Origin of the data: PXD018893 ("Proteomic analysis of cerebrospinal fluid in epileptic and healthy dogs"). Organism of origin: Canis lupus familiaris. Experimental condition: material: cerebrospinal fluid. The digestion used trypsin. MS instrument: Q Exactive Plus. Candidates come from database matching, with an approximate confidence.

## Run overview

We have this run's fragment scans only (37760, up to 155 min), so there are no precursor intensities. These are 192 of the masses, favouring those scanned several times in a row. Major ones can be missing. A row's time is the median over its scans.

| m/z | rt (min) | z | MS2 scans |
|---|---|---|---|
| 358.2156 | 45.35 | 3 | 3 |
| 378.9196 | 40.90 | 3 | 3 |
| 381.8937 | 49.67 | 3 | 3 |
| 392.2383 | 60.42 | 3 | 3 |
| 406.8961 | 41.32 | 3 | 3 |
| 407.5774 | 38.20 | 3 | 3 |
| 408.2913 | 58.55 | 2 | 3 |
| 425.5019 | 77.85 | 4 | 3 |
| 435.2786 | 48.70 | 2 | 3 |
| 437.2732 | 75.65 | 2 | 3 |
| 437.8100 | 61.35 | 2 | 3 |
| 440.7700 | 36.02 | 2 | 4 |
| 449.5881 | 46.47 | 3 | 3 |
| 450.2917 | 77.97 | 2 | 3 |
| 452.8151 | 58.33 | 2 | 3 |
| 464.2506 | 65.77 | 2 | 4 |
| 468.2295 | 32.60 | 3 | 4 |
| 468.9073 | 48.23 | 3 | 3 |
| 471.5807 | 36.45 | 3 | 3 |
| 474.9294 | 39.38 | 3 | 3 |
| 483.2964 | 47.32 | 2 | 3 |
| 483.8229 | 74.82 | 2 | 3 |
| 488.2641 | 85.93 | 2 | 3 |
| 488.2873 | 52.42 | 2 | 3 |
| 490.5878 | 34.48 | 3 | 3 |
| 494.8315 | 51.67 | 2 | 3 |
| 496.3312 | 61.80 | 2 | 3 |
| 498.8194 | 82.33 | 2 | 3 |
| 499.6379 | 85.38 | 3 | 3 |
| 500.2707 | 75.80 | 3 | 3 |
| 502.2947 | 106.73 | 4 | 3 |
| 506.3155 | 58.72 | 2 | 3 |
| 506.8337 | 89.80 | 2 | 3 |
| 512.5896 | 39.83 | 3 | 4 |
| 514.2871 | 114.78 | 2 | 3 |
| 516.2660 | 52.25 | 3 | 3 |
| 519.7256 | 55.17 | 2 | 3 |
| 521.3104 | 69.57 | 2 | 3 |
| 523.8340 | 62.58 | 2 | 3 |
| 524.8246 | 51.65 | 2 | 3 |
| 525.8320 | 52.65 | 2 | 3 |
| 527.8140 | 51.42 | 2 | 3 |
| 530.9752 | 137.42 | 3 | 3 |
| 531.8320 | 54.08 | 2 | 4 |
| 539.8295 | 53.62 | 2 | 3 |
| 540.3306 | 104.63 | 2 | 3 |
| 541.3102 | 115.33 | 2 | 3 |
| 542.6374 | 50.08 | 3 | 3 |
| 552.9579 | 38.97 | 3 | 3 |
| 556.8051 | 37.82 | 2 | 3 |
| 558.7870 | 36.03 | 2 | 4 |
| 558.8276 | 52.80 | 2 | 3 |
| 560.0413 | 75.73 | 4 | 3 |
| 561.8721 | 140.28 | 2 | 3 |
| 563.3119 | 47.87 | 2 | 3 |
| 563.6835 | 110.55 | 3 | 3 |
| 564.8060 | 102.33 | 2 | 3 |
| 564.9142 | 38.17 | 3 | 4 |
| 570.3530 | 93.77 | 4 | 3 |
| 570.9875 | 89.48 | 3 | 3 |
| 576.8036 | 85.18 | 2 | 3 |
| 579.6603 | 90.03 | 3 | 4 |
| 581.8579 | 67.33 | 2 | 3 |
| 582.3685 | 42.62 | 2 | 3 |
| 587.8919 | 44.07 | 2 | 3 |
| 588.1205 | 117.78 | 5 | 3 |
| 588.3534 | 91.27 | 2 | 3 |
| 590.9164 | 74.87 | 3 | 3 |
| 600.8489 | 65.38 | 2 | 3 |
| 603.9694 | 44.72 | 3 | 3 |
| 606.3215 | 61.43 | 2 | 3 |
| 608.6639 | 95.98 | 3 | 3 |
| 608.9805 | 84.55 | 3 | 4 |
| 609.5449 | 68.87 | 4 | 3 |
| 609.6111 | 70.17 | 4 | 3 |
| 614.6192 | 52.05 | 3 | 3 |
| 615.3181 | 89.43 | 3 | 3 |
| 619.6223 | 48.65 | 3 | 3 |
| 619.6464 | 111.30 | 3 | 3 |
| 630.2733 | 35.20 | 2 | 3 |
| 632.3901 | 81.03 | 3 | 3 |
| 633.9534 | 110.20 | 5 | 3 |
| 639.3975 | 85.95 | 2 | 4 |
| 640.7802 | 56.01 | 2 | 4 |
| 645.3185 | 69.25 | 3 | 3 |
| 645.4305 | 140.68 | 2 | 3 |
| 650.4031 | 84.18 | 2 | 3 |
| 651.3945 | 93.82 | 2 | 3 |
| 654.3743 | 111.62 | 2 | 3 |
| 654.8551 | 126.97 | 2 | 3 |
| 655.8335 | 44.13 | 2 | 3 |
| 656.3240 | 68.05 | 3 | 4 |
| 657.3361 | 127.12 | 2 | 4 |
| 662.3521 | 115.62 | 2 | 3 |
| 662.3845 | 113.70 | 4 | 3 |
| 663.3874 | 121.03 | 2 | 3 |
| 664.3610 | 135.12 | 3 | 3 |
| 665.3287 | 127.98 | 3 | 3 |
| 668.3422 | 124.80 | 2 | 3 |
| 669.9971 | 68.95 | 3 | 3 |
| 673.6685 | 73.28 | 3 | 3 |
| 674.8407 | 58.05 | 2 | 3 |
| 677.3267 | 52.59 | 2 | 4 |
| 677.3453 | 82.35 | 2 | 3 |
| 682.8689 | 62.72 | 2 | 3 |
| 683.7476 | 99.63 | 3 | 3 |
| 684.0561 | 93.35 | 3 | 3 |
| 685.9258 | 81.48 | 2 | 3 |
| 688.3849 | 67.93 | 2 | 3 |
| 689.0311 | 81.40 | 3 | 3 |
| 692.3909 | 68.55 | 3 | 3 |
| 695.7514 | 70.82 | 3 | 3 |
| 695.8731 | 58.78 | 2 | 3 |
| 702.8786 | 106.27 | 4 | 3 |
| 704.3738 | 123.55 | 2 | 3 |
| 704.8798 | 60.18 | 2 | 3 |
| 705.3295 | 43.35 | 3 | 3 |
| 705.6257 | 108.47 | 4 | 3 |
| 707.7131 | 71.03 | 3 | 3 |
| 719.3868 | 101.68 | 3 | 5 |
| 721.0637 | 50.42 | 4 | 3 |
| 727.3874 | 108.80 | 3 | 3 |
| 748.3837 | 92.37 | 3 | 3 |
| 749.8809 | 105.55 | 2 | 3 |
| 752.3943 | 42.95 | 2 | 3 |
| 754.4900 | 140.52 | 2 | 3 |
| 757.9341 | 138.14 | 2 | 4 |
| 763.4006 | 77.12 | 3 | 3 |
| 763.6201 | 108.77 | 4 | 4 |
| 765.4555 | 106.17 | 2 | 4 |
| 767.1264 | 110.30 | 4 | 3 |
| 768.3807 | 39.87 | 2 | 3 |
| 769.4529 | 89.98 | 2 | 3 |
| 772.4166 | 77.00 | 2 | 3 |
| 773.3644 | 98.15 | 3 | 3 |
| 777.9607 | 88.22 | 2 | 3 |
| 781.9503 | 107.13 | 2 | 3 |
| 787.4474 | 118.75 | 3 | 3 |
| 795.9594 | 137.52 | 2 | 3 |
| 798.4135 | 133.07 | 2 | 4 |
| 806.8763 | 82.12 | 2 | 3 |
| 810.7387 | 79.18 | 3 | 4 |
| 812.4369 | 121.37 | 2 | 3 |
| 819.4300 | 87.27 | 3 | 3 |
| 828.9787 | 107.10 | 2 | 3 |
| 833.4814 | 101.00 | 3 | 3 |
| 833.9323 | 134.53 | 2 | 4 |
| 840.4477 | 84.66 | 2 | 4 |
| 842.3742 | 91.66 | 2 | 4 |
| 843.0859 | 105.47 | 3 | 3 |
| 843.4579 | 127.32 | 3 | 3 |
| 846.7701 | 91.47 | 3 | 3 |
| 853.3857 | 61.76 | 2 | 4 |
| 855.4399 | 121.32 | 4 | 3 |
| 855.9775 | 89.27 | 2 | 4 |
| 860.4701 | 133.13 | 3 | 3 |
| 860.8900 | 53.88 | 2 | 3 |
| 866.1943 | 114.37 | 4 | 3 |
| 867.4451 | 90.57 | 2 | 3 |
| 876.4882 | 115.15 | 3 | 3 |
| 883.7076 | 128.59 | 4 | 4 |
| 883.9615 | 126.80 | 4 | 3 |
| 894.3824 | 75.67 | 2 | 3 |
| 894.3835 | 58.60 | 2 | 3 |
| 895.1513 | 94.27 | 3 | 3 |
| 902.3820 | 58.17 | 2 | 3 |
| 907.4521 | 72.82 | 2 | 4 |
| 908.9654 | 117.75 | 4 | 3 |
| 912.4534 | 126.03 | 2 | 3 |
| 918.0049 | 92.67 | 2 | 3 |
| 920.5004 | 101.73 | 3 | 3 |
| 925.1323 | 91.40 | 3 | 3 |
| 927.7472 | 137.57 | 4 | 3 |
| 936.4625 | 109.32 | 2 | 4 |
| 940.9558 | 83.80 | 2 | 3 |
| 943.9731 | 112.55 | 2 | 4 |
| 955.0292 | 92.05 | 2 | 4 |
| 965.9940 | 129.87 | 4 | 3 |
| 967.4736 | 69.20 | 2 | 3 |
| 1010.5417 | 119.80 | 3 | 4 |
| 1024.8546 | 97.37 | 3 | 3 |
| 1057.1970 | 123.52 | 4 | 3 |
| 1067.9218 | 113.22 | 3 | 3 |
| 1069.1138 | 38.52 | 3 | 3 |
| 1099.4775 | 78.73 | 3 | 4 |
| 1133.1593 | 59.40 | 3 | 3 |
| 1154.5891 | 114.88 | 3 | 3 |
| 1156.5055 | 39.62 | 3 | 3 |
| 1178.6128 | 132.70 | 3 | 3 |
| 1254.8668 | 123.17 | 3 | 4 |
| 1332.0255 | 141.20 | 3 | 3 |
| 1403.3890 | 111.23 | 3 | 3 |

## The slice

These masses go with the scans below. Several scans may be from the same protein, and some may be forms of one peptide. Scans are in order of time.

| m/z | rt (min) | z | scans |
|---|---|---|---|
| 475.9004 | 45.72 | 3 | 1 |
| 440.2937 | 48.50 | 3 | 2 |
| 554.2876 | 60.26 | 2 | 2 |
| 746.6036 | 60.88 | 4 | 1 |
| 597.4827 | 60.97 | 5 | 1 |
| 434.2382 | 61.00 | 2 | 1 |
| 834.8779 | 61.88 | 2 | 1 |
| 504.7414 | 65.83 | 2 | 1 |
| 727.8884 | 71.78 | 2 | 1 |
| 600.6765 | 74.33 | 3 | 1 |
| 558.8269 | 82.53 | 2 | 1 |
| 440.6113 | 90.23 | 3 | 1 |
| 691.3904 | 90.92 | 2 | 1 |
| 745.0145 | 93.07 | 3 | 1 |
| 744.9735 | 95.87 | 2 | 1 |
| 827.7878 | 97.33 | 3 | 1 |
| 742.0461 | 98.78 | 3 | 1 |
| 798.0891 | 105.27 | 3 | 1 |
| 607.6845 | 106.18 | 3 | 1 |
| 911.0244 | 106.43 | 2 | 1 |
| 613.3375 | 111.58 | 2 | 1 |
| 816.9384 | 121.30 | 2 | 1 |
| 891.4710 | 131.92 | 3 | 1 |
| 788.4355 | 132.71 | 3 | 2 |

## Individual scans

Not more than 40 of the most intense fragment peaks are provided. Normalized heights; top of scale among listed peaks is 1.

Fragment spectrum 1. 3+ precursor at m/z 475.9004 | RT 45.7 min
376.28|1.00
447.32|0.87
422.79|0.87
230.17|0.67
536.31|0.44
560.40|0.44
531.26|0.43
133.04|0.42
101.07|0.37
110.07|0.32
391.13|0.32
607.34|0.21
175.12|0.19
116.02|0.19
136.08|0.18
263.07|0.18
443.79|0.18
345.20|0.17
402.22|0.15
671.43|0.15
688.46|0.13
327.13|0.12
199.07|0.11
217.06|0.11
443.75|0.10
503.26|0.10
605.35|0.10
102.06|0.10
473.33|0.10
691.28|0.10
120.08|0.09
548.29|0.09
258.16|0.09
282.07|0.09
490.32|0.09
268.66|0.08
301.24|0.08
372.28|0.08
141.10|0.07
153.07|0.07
Peptide matches:
#1 (+229.16)-N(+0.98)GEC(+57.02)QAC(+57.02)K(+229.16) (very high, 99%)
Peak identities:
| m/z | ion |
|---|---|
| 376.28 | y1 |
| 230.17 | whole tag |
| 536.31 | y2 |
| 531.26 | b3 |
| 133.04 | imm. C(cam) |
| 101.07 | imm. Q |
| 607.34 | y3 |
| 345.20 | b1 |
| 402.22 | b2 |
| 503.26 | a3 |
| 102.06 | imm. E |
| 691.28 | b4 |
| 268.66 | y2++ |

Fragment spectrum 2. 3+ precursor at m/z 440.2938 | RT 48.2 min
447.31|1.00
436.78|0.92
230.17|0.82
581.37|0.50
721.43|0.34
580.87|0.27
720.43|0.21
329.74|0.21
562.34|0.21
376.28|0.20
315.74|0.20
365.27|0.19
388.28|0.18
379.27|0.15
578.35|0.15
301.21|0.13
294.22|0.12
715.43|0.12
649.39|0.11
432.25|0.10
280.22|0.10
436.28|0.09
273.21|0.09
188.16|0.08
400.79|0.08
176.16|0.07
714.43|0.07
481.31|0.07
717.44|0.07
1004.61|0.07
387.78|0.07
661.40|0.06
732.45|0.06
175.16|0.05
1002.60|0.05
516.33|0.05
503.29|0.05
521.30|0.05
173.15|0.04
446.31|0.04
Peptide matches: unidentified

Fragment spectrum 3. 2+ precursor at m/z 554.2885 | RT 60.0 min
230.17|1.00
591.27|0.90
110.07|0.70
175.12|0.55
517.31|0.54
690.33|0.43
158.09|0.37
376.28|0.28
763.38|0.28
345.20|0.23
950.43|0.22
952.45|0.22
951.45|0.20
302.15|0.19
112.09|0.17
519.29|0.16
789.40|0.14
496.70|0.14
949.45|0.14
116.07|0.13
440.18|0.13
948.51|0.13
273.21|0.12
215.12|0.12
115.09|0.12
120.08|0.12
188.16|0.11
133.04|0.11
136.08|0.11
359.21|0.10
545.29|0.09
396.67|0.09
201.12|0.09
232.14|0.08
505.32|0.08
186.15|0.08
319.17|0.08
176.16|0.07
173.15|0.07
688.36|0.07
Peptide matches:
#1 (+229.16)-DMDVVSGR (very high, 99%)
Peak identities:
| m/z | ion |
|---|---|
| 230.17 | whole tag |
| 591.27 | b3 |
| 175.12 | y1 |
| 517.31 | y5 |
| 690.33 | b4 |
| 158.09 | y1-NH3 |
| 763.38 | y7 |
| 345.20 | b1 |
| 302.15 | y3-NH3 |
| 112.09 | imm. R-NH3 |
| 789.40 | b5 |
| 215.12 | y2-NH3 |
| 545.29 | p-H2O++ |
| 232.14 | y2 |
| 319.17 | y3 |

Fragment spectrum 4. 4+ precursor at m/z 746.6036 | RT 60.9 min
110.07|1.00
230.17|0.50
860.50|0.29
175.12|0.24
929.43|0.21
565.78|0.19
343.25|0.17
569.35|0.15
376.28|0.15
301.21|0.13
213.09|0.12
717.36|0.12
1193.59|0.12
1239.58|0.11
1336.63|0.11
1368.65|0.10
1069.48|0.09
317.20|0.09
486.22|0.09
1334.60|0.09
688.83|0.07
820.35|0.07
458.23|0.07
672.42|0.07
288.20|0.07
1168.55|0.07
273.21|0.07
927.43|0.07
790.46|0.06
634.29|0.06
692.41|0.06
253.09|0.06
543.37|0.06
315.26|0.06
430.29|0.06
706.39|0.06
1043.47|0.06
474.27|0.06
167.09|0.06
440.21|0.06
Peptide matches:
#1 (+229.16)-LPEHN(+0.98)GHDPGHGHPDLNPDNEGELR (high, 85%)
#2 something unlisted (very low, 15%)
Peak identities:
| m/z | ion |
|---|---|
| 110.07 | imm. H |
| 230.17 | whole tag |
| 175.12 | y1 |
| 929.43 | y8 |
| 565.78 | b8++ |
| 343.25 | b1 |
| 569.35 | b3 |
| 213.09 | DP internal |
| 717.36 | y6 |
| 1368.65 | y12 |
| 486.22 | PGHGH internal |
| 288.20 | y2 |
| 927.43 | y17++ |
| 634.29 | b10-NH3++ |
| 253.09 | HN(+0.98) internal |
| 315.26 | a1 |
| 1043.47 | y9 |
| 474.27 | y4 |
| 440.21 | PDLN internal |

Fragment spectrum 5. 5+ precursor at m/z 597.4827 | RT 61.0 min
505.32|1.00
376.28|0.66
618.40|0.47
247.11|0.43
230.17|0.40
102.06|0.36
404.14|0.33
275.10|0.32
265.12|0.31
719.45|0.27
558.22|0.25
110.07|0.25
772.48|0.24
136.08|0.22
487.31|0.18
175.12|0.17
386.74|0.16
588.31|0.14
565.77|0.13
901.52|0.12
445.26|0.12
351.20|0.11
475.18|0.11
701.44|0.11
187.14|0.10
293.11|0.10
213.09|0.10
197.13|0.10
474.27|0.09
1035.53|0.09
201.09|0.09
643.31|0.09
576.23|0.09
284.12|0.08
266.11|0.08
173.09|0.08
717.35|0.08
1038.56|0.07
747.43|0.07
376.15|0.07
The same neutral mass as scan 4, at another charge and at about the same time. Shared peaks include that scan's b8++, y1, y4 and y6.
Peptide matches:
#1 (+229.16)-LPEHN(+0.98)GHDPGHGHPDLNPDNEGELR (low, 50%)
#2 something unlisted (low, 50%)
Peak identities:
| m/z | ion |
|---|---|
| 230.17 | whole tag |
| 102.06 | imm. E |
| 110.07 | imm. H |
| 175.12 | y1 |
| 565.77 | b8++ |
| 474.27 | y4 |
| 717.35 | y6 |

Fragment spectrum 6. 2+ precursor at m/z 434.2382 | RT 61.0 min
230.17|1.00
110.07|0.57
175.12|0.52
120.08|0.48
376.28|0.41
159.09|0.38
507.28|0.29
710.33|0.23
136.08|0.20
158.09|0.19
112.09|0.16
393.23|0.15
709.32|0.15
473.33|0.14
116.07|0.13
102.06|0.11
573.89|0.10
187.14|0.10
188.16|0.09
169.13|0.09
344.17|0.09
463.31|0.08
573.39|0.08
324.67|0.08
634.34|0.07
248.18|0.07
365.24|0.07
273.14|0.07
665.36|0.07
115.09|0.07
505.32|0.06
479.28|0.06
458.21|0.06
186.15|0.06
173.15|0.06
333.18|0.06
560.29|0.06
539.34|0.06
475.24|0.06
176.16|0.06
Peptide matches: unidentified

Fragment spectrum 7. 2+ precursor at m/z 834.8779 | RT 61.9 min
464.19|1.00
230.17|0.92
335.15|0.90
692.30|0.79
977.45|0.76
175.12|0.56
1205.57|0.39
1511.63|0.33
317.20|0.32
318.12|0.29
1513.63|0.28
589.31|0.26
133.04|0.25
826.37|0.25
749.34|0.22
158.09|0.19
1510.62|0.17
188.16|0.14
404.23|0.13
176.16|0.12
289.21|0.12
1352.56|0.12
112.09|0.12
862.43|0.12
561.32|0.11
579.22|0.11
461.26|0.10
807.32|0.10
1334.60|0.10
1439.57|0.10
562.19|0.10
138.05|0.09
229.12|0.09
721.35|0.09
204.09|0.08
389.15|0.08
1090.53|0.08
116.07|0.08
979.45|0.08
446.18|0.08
Peptide matches:
#1 (+229.16)-SSGQC(+57.02)LDIDEC(+57.02)R (very high, 99%)
Peak identities:
| m/z | ion |
|---|---|
| 464.19 | y3 |
| 230.17 | whole tag |
| 335.15 | y2 |
| 692.30 | y5 |
| 977.45 | b7 |
| 175.12 | y1 |
| 1205.57 | b9 |
| 317.20 | b1 |
| 318.12 | y2-NH3 |
| 589.31 | b4 |
| 133.04 | imm. C(cam) |
| 826.37 | p-NH3++ |
| 749.34 | b5 |
| 158.09 | y1-NH3 |
| 404.23 | b2 |
| 289.21 | a1 |
| 1352.56 | y11 |
| 112.09 | imm. R-NH3 |
| 862.43 | b6 |
| 561.32 | a4 |
| 579.22 | y4 |
| 461.26 | b3 |
| 1334.60 | b10 |
| 562.19 | y4-NH3 |
| 229.12 | LD internal |
| 721.35 | a5 |
| 389.15 | C(+57.02)LD internal |
| 1090.53 | b8 |
| 446.18 | y3-H2O |

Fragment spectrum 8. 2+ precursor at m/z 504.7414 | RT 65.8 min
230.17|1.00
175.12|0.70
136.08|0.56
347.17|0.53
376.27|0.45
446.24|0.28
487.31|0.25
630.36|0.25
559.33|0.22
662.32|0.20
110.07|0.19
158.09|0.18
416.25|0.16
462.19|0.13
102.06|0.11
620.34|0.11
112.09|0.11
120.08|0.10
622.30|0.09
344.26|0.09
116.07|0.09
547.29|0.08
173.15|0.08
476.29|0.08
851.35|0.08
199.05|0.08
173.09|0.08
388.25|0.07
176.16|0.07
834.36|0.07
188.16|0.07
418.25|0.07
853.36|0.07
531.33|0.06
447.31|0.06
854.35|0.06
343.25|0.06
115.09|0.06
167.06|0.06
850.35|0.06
Peptide matches: unassigned

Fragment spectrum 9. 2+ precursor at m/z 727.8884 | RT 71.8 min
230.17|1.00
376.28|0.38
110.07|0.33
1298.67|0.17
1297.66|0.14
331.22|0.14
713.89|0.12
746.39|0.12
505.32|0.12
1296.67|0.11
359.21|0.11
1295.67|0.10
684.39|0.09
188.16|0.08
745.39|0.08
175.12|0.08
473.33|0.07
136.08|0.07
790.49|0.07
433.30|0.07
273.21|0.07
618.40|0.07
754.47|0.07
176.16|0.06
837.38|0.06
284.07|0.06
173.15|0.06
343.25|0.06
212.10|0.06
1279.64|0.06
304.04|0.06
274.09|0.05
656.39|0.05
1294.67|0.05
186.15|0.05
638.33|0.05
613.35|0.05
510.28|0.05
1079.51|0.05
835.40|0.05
Peptide matches:
#1 (+229.16)-M(+15.99)NMNTIEK(+229.16) (very low, 20%)
#2 (+229.16)-MNM(+15.99)NTIEK(+229.16) (very low, 15%)
#3 something unlisted (moderate, 65%)
Positional isomers that this scan does not fully resolve.
Peak identities under the best match:
| m/z | ion |
|---|---|
| 230.17 | whole tag |
| 376.28 | y1 |
| 505.32 | y2 |
| 618.40 | y3 |
| 837.38 | b5 |
| 1079.51 | b7 |

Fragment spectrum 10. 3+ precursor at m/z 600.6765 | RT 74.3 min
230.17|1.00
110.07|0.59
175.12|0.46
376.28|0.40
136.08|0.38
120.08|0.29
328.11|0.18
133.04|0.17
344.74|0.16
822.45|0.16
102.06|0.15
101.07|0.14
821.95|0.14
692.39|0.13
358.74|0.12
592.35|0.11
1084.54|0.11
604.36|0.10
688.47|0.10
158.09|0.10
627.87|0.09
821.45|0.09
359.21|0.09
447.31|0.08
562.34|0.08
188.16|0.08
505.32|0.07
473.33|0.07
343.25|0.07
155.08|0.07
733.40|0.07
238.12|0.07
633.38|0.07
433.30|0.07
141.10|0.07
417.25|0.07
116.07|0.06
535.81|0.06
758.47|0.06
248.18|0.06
Peptide matches:
#1 (+229.16)-EK(+229.16)PPC(+57.02)LAELER (very high, 99%)
Peak identities:
| m/z | ion |
|---|---|
| 230.17 | whole tag |
| 175.12 | y1 |
| 133.04 | imm. C(cam) |
| 102.06 | imm. E |
| 692.39 | b8++ |
| 358.74 | b2++ |
| 592.35 | b6++ |
| 1084.54 | y9 |
| 688.47 | a2 |
| 158.09 | y1-NH3 |
| 627.87 | b7++ |
| 359.21 | b1 |
| 417.25 | y3 |
| 535.81 | b5++ |

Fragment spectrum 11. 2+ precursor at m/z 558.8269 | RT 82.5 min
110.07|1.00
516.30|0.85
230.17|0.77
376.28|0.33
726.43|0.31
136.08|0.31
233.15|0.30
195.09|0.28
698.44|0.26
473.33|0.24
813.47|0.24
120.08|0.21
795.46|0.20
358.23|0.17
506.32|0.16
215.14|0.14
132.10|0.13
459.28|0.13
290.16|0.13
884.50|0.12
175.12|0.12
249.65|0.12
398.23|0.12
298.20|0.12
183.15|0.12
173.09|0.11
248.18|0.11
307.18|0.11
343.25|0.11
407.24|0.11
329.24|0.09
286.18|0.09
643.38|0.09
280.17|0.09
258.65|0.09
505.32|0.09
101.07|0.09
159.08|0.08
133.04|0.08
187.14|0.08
Peptide matches:
#1 (+229.16)-QTGPISATL (very high, 99%)
Peak identities:
| m/z | ion |
|---|---|
| 516.30 | b3 |
| 230.17 | whole tag |
| 726.43 | b5 |
| 233.15 | y2 |
| 698.44 | a5 |
| 813.47 | b6 |
| 795.46 | b6-H2O |
| 358.23 | b1 |
| 215.14 | y2-H2O |
| 132.10 | y1 |
| 459.28 | b2 |
| 884.50 | b7 |
| 286.18 | y3-H2O |
| 101.07 | imm. Q |

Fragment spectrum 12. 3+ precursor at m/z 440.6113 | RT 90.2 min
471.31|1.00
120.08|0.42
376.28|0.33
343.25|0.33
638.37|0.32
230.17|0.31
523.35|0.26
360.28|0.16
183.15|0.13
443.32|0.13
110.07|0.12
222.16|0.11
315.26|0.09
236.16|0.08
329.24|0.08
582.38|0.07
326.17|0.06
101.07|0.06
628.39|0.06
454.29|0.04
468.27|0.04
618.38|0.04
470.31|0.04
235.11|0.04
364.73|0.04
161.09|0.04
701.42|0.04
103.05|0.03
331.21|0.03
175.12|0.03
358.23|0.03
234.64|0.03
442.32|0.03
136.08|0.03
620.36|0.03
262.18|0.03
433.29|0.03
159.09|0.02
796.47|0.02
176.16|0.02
Peptide matches: none found

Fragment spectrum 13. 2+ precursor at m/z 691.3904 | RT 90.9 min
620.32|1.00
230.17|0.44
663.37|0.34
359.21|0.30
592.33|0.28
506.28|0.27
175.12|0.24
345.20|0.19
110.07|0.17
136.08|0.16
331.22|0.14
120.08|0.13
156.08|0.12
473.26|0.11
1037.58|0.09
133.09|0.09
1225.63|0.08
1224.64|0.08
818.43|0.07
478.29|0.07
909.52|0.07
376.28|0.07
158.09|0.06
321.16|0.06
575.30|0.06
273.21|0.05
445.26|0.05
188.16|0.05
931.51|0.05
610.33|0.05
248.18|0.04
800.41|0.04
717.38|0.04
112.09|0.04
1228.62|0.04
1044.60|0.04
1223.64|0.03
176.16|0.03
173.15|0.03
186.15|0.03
Peptide matches:
#1 (+229.16)-DQPFTILYR (very high, 98%)
Peak identities:
| m/z | ion |
|---|---|
| 230.17 | whole tag |
| 175.12 | y1 |
| 345.20 | b1 |
| 136.08 | imm. Y |
| 120.08 | imm. F |
| 473.26 | b2 |
| 1037.58 | y8 |
| 818.43 | b5 |
| 909.52 | y7 |
| 158.09 | y1-NH3 |
| 321.16 | y2-NH3 |
| 445.26 | a2 |
| 931.51 | b6 |
| 800.41 | b5-H2O |
| 717.38 | b4 |
| 112.09 | imm. R-NH3 |
| 1044.60 | b7 |

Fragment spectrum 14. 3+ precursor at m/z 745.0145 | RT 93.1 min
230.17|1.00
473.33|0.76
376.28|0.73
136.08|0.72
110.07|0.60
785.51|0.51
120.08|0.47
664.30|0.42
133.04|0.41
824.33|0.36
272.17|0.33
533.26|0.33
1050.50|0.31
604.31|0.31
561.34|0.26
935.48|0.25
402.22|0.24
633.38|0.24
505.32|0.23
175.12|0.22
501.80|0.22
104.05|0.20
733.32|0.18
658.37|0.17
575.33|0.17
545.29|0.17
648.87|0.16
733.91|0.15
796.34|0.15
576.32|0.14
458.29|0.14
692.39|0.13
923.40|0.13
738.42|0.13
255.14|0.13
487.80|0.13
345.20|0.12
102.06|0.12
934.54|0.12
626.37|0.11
Peptide matches:
#1 (+229.16)-GDMM(+15.99)C(+57.02)VNQN(+0.98)GGYLC(+57.02)IPR isolated at M+2 (low, 40%)
#2 (+229.16)-GDMM(+15.99)C(+57.02)VNQNGGYLC(+57.02)IPR isolated at M+3 (very low, 35%)
#3 something unlisted (very low, 25%)
A deamidated peptide is hard to tell from a heavier isotope of the unmodified one.
Peak identities under the best match:
| m/z | ion |
|---|---|
| 230.17 | whole tag |
| 136.08 | imm. Y |
| 133.04 | imm. C(cam) |
| 272.17 | y2 |
| 533.26 | b3 |
| 1050.50 | y9 |
| 935.48 | y8 |
| 402.22 | b2 |
| 175.12 | y1 |
| 104.05 | imm. M |
| 658.37 | y5 |
| 545.29 | y4 |
| 255.14 | y2-NH3 |

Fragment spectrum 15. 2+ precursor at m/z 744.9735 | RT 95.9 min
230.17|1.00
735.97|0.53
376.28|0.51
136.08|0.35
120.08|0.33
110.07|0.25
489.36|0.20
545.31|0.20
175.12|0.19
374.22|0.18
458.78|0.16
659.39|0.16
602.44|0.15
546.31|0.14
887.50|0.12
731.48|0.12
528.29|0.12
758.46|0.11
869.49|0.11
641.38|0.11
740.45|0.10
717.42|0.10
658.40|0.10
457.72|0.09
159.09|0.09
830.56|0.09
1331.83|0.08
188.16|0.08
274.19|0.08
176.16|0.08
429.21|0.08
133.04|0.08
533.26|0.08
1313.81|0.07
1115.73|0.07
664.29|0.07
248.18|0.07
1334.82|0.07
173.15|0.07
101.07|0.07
Peptide matches:
#1 (+229.16)-ISQTVEILK(+229.16) (very high, 99%)
Peak identities:
| m/z | ion |
|---|---|
| 230.17 | whole tag |
| 735.97 | p-H2O++ |
| 376.28 | y1 |
| 489.36 | y2 |
| 659.39 | b4 |
| 602.44 | y3 |
| 887.50 | b6 |
| 731.48 | y4 |
| 758.46 | b5 |
| 869.49 | b6-H2O |
| 641.38 | b4-H2O |
| 740.45 | b5-H2O |
| 830.56 | y5 |
| 101.07 | imm. Q |

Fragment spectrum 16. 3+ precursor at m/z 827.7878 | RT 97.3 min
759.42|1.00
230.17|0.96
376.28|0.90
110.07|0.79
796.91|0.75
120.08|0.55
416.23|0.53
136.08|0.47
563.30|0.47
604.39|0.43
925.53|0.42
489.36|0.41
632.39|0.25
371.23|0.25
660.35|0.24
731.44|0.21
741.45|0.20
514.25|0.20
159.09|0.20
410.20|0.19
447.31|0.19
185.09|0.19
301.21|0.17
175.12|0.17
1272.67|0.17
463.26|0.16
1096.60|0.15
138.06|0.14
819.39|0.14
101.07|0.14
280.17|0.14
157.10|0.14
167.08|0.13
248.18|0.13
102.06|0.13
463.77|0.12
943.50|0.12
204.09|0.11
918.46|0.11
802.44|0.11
Peptide matches:
#1 (+229.16)-ADFPVPSITDLGNPSHDIK(+229.16) (very high, 99%)
Peak identities:
| m/z | ion |
|---|---|
| 759.42 | b5 |
| 230.17 | whole tag |
| 376.28 | y1 |
| 110.07 | imm. H |
| 120.08 | imm. F |
| 416.23 | b2 |
| 563.30 | b3 |
| 604.39 | y3 |
| 925.53 | y6 |
| 489.36 | y2 |
| 371.23 | y4++ |
| 660.35 | b4 |
| 741.45 | y4 |
| 514.25 | PSITD internal |
| 185.09 | PS internal |
| 301.21 | b1 |
| 1272.67 | b10 |
| 1096.60 | y8 |
| 157.10 | PS-CO internal |
| 167.08 | PS-H2O internal |
| 943.50 | b7 |

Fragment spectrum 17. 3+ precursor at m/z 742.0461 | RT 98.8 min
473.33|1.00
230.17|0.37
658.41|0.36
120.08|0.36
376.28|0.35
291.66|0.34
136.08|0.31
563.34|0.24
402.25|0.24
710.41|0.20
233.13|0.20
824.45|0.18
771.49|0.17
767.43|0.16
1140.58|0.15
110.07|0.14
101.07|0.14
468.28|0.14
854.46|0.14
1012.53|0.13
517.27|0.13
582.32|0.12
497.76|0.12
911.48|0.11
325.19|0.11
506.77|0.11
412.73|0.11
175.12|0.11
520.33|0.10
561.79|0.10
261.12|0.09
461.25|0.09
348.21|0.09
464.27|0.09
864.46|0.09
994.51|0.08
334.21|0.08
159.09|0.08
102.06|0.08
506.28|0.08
Peptide matches:
#1 (+229.16)-THNLEPYFESFIN(+0.98)NLR (very high, 98%)
Peak identities:
| m/z | ion |
|---|---|
| 230.17 | whole tag |
| 120.08 | imm. F |
| 291.66 | b3++ |
| 136.08 | imm. Y |
| 402.25 | y3 |
| 824.45 | b5 |
| 1140.58 | y9 |
| 110.07 | imm. H |
| 468.28 | b2 |
| 517.27 | y4 |
| 582.32 | b3 |
| 412.73 | b5++ |
| 175.12 | y1 |
| 461.25 | b6++ |
| 348.21 | b4++ |
| 864.46 | y7 |
| 102.06 | imm. E |

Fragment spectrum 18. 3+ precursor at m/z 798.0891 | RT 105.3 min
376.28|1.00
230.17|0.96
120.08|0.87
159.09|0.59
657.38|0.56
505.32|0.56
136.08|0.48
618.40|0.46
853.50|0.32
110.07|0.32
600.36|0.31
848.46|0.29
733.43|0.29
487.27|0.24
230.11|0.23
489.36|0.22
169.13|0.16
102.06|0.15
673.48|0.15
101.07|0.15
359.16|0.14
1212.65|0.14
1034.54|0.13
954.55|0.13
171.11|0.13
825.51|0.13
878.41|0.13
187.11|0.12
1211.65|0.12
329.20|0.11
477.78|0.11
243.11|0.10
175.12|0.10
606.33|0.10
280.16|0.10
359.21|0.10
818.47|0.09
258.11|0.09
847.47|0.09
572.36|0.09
Peptide matches: none found

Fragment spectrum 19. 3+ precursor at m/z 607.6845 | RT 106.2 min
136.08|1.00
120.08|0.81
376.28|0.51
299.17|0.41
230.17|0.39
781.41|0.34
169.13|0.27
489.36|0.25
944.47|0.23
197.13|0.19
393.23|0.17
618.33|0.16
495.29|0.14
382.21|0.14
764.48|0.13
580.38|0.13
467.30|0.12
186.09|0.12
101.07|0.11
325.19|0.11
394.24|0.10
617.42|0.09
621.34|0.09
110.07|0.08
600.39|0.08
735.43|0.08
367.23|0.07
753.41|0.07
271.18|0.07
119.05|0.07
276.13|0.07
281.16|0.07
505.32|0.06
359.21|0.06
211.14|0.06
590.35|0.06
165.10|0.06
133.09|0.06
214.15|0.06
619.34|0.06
Peptide matches:
#1 (+229.16)-YPGAYYIFQIK(+229.16) (very high, 99%)
Peak identities:
| m/z | ion |
|---|---|
| 136.08 | imm. Y |
| 120.08 | imm. F |
| 376.28 | y1 |
| 230.17 | whole tag |
| 781.41 | b5 |
| 489.36 | y2 |
| 944.47 | b6 |
| 393.23 | b1 |
| 764.48 | y4 |
| 101.07 | imm. Q |
| 617.42 | y3 |
| 600.39 | y3-NH3 |
| 753.41 | a5 |
| 276.13 | FQ internal |

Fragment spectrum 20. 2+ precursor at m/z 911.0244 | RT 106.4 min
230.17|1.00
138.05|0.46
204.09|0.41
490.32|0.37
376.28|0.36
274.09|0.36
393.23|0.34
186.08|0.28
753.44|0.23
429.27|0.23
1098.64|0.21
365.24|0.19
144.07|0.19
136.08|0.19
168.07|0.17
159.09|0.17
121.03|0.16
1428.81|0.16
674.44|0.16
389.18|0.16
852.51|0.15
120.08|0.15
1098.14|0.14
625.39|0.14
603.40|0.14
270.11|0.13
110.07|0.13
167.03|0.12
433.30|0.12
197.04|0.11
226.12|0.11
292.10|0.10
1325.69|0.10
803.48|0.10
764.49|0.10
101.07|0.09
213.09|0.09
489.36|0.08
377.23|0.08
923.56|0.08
The same neutral mass as scan 19, at another charge and at about the same time. Shared peaks include scan 19's b1, y1, y2 and y4.
Peptide matches:
#1 (+229.16)-YPGAYYIFQIK(+229.16) (high, 90%)
Peak identities:
| m/z | ion |
|---|---|
| 230.17 | whole tag |
| 376.28 | y1 |
| 393.23 | b1 |
| 365.24 | a1 |
| 136.08 | imm. Y |
| 1428.81 | y10 |
| 120.08 | imm. F |
| 764.49 | y4 |
| 101.07 | imm. Q |
| 489.36 | y2 |
Apparently also in the isolation window: (+229.16)-AQPVQVAEGSEPDGFWEALGGK(+229.16) [z=3] - b2 429.27, y2 433.30, y3 490.32, y4 603.40, b4 625.39, y5 674.44, b5 753.44, y6 803.48, b6 852.51, b7 923.56, b11 1325.69

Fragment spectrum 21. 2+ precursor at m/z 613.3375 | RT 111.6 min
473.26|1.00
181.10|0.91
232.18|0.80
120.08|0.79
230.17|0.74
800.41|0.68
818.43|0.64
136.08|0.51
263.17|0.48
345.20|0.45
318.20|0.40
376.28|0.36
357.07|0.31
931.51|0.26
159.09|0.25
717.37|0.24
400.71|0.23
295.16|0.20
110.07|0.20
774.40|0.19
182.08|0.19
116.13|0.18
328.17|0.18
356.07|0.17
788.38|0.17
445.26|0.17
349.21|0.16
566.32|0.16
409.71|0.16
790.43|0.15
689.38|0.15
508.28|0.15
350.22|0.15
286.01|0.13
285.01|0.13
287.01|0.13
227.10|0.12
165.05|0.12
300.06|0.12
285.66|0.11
Relative to scan 13, the neutral mass is about 156.11 Da lighter. The peaks in common include scan 13's b1, b2, b5 and b6.
Peptide matches:
#1 (+229.16)-DQPFTILY (very high, 99%)
Peak identities:
| m/z | ion |
|---|---|
| 473.26 | b2 |
| 120.08 | imm. F |
| 230.17 | whole tag |
| 800.41 | b5-H2O |
| 818.43 | b5 |
| 136.08 | imm. Y |
| 345.20 | b1 |
| 931.51 | b6 |
| 295.16 | y2 |
| 182.08 | y1 |
| 445.26 | a2 |
| 790.43 | a5 |

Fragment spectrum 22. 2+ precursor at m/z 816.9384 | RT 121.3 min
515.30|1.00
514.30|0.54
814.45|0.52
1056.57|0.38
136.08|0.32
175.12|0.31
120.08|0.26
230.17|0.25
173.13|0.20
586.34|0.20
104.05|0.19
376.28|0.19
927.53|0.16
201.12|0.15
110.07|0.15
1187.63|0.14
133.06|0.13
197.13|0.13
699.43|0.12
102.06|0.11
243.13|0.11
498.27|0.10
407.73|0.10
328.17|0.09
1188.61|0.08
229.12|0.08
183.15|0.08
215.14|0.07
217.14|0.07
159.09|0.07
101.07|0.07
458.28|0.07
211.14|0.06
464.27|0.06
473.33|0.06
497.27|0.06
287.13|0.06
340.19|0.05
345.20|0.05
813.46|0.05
Peptide matches:
#1 (+229.16)-DIQLDLEMITVN (very high, 99%)
Peak identities:
| m/z | ion |
|---|---|
| 814.45 | b5 |
| 1056.57 | b7 |
| 230.17 | whole tag |
| 586.34 | b3 |
| 104.05 | imm. M |
| 927.53 | b6 |
| 1187.63 | b8 |
| 133.06 | y1 |
| 699.43 | b4 |
| 102.06 | imm. E |
| 101.07 | imm. Q |
| 458.28 | b2 |
| 345.20 | b1 |

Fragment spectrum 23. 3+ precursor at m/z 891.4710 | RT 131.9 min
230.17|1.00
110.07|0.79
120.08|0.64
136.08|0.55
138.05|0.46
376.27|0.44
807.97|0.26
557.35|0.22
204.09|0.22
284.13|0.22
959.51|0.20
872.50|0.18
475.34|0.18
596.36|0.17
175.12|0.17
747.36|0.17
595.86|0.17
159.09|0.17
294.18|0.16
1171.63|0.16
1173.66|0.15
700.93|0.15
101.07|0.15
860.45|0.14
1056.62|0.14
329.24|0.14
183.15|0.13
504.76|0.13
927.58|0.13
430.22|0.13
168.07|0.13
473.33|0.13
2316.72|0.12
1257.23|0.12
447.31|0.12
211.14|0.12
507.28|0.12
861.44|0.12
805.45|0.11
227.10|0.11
Peptide matches: no confident match

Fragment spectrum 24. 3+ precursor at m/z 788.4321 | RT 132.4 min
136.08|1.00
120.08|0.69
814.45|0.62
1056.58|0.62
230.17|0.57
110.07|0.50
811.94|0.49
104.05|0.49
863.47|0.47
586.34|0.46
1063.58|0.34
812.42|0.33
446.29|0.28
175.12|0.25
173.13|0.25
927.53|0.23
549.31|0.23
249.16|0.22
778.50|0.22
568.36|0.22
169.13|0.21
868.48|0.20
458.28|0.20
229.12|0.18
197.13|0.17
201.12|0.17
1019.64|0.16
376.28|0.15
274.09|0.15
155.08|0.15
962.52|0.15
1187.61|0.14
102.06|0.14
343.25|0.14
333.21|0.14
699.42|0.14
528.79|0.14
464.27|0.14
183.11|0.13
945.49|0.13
Against scan 22, this peptide measures about 730.41 Da heavier. Shared peaks include that scan's b2, b3, b4, b5, b6, b7 and b8. Moved by the same mass: that scan's y1 to 863.47 (y7 here).
Peptide matches:
#1 (+229.16)-DIQLDLEMITVNTVINFR (very high, 98%)
Peak identities:
| m/z | ion |
|---|---|
| 120.08 | imm. F |
| 814.45 | b5 |
| 1056.58 | b7 |
| 230.17 | whole tag |
| 104.05 | imm. M |
| 863.47 | y7 |
| 586.34 | b3 |
| 1063.58 | y9 |
| 175.12 | y1 |
| 173.13 | TV-CO internal |
| 927.53 | b6 |
| 549.31 | y4 |
| 458.28 | b2 |
| 229.12 | LD internal |
| 201.12 | TV internal |
| 962.52 | y8 |
| 1187.61 | b8 |
| 102.06 | imm. E |
| 699.42 | b4 |
| 183.11 | TV-H2O internal |

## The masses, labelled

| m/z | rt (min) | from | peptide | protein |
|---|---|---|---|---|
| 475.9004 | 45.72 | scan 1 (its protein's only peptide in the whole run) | (+229.16)-N(+0.98)GEC(+57.02)QAC(+57.02)K(+229.16) | EPHA4 (rests on one peptide) |
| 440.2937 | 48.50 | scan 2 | unknown | - |
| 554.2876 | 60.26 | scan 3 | (+229.16)-DMDVVSGR | FBLN5 |
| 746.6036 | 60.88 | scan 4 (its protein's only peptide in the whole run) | (+229.16)-LPEHN(+0.98)GHDPGHGHPDLNPDNEGELR | SLC39A10 (rests on one peptide) |
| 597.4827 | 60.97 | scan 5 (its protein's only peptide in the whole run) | (+229.16)-LPEHN(+0.98)GHDPGHGHPDLNPDNEGELR (uncertain) | SLC39A10, if the peptide is right (rests on one peptide) |
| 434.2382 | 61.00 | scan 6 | unknown | - |
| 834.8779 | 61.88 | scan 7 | (+229.16)-SSGQC(+57.02)LDIDEC(+57.02)R | FBLN5 |
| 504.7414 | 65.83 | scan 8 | unknown | - |
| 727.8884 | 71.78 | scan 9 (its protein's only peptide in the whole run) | (+229.16)-M(+15.99)NMNTIEK(+229.16) (only a guess) | histone acetyltransferase (A0A8C0RRW4), if the peptide is right (rests on one peptide) |
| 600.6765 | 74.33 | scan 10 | (+229.16)-EK(+229.16)PPC(+57.02)LAELER | SPOCK2 |
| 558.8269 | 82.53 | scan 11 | (+229.16)-QTGPISATL | FBLN5 |
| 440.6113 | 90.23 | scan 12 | unknown | - |
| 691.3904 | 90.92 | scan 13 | (+229.16)-DQPFTILYR | FBLN5 |
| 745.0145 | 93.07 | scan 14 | (+229.16)-GDMM(+15.99)C(+57.02)VNQN(+0.98)GGYLC(+57.02)IPR isolated at M+2 (only a guess) | FBLN5, if the peptide is right |
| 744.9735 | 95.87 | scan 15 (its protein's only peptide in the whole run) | (+229.16)-ISQTVEILK(+229.16) | SEPTIN5 (rests on one peptide) |
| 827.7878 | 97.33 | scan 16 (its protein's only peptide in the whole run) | (+229.16)-ADFPVPSITDLGNPSHDIK(+229.16) | CD80 (rests on one peptide) |
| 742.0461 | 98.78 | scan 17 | (+229.16)-THNLEPYFESFIN(+0.98)NLR | KRT1 of Homo sapiens (or a close relative), a contaminant |
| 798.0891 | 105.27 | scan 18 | unknown | - |
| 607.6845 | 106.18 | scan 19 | (+229.16)-YPGAYYIFQIK(+229.16) | FBLN5 |
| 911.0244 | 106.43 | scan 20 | (+229.16)-YPGAYYIFQIK(+229.16) | FBLN5 |
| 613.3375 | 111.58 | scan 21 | (+229.16)-DQPFTILY | FBLN5 |
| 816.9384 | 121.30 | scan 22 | (+229.16)-DIQLDLEMITVN | FBLN5 |
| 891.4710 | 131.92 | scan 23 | unknown | - |
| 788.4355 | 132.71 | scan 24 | (+229.16)-DIQLDLEMITVNTVINFR | FBLN5 |

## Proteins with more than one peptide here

- Scans 3, 7, 11, 13, 19, 20, 21, 22 and 24: 8 peptides of Fibulin-5 (FBLN5, A0A8C0M0J8). These scans cover residues 36-47, 343-359, 374-384, 396-404 and 415-432 of its 448 residues. Scan 14 may belong here too.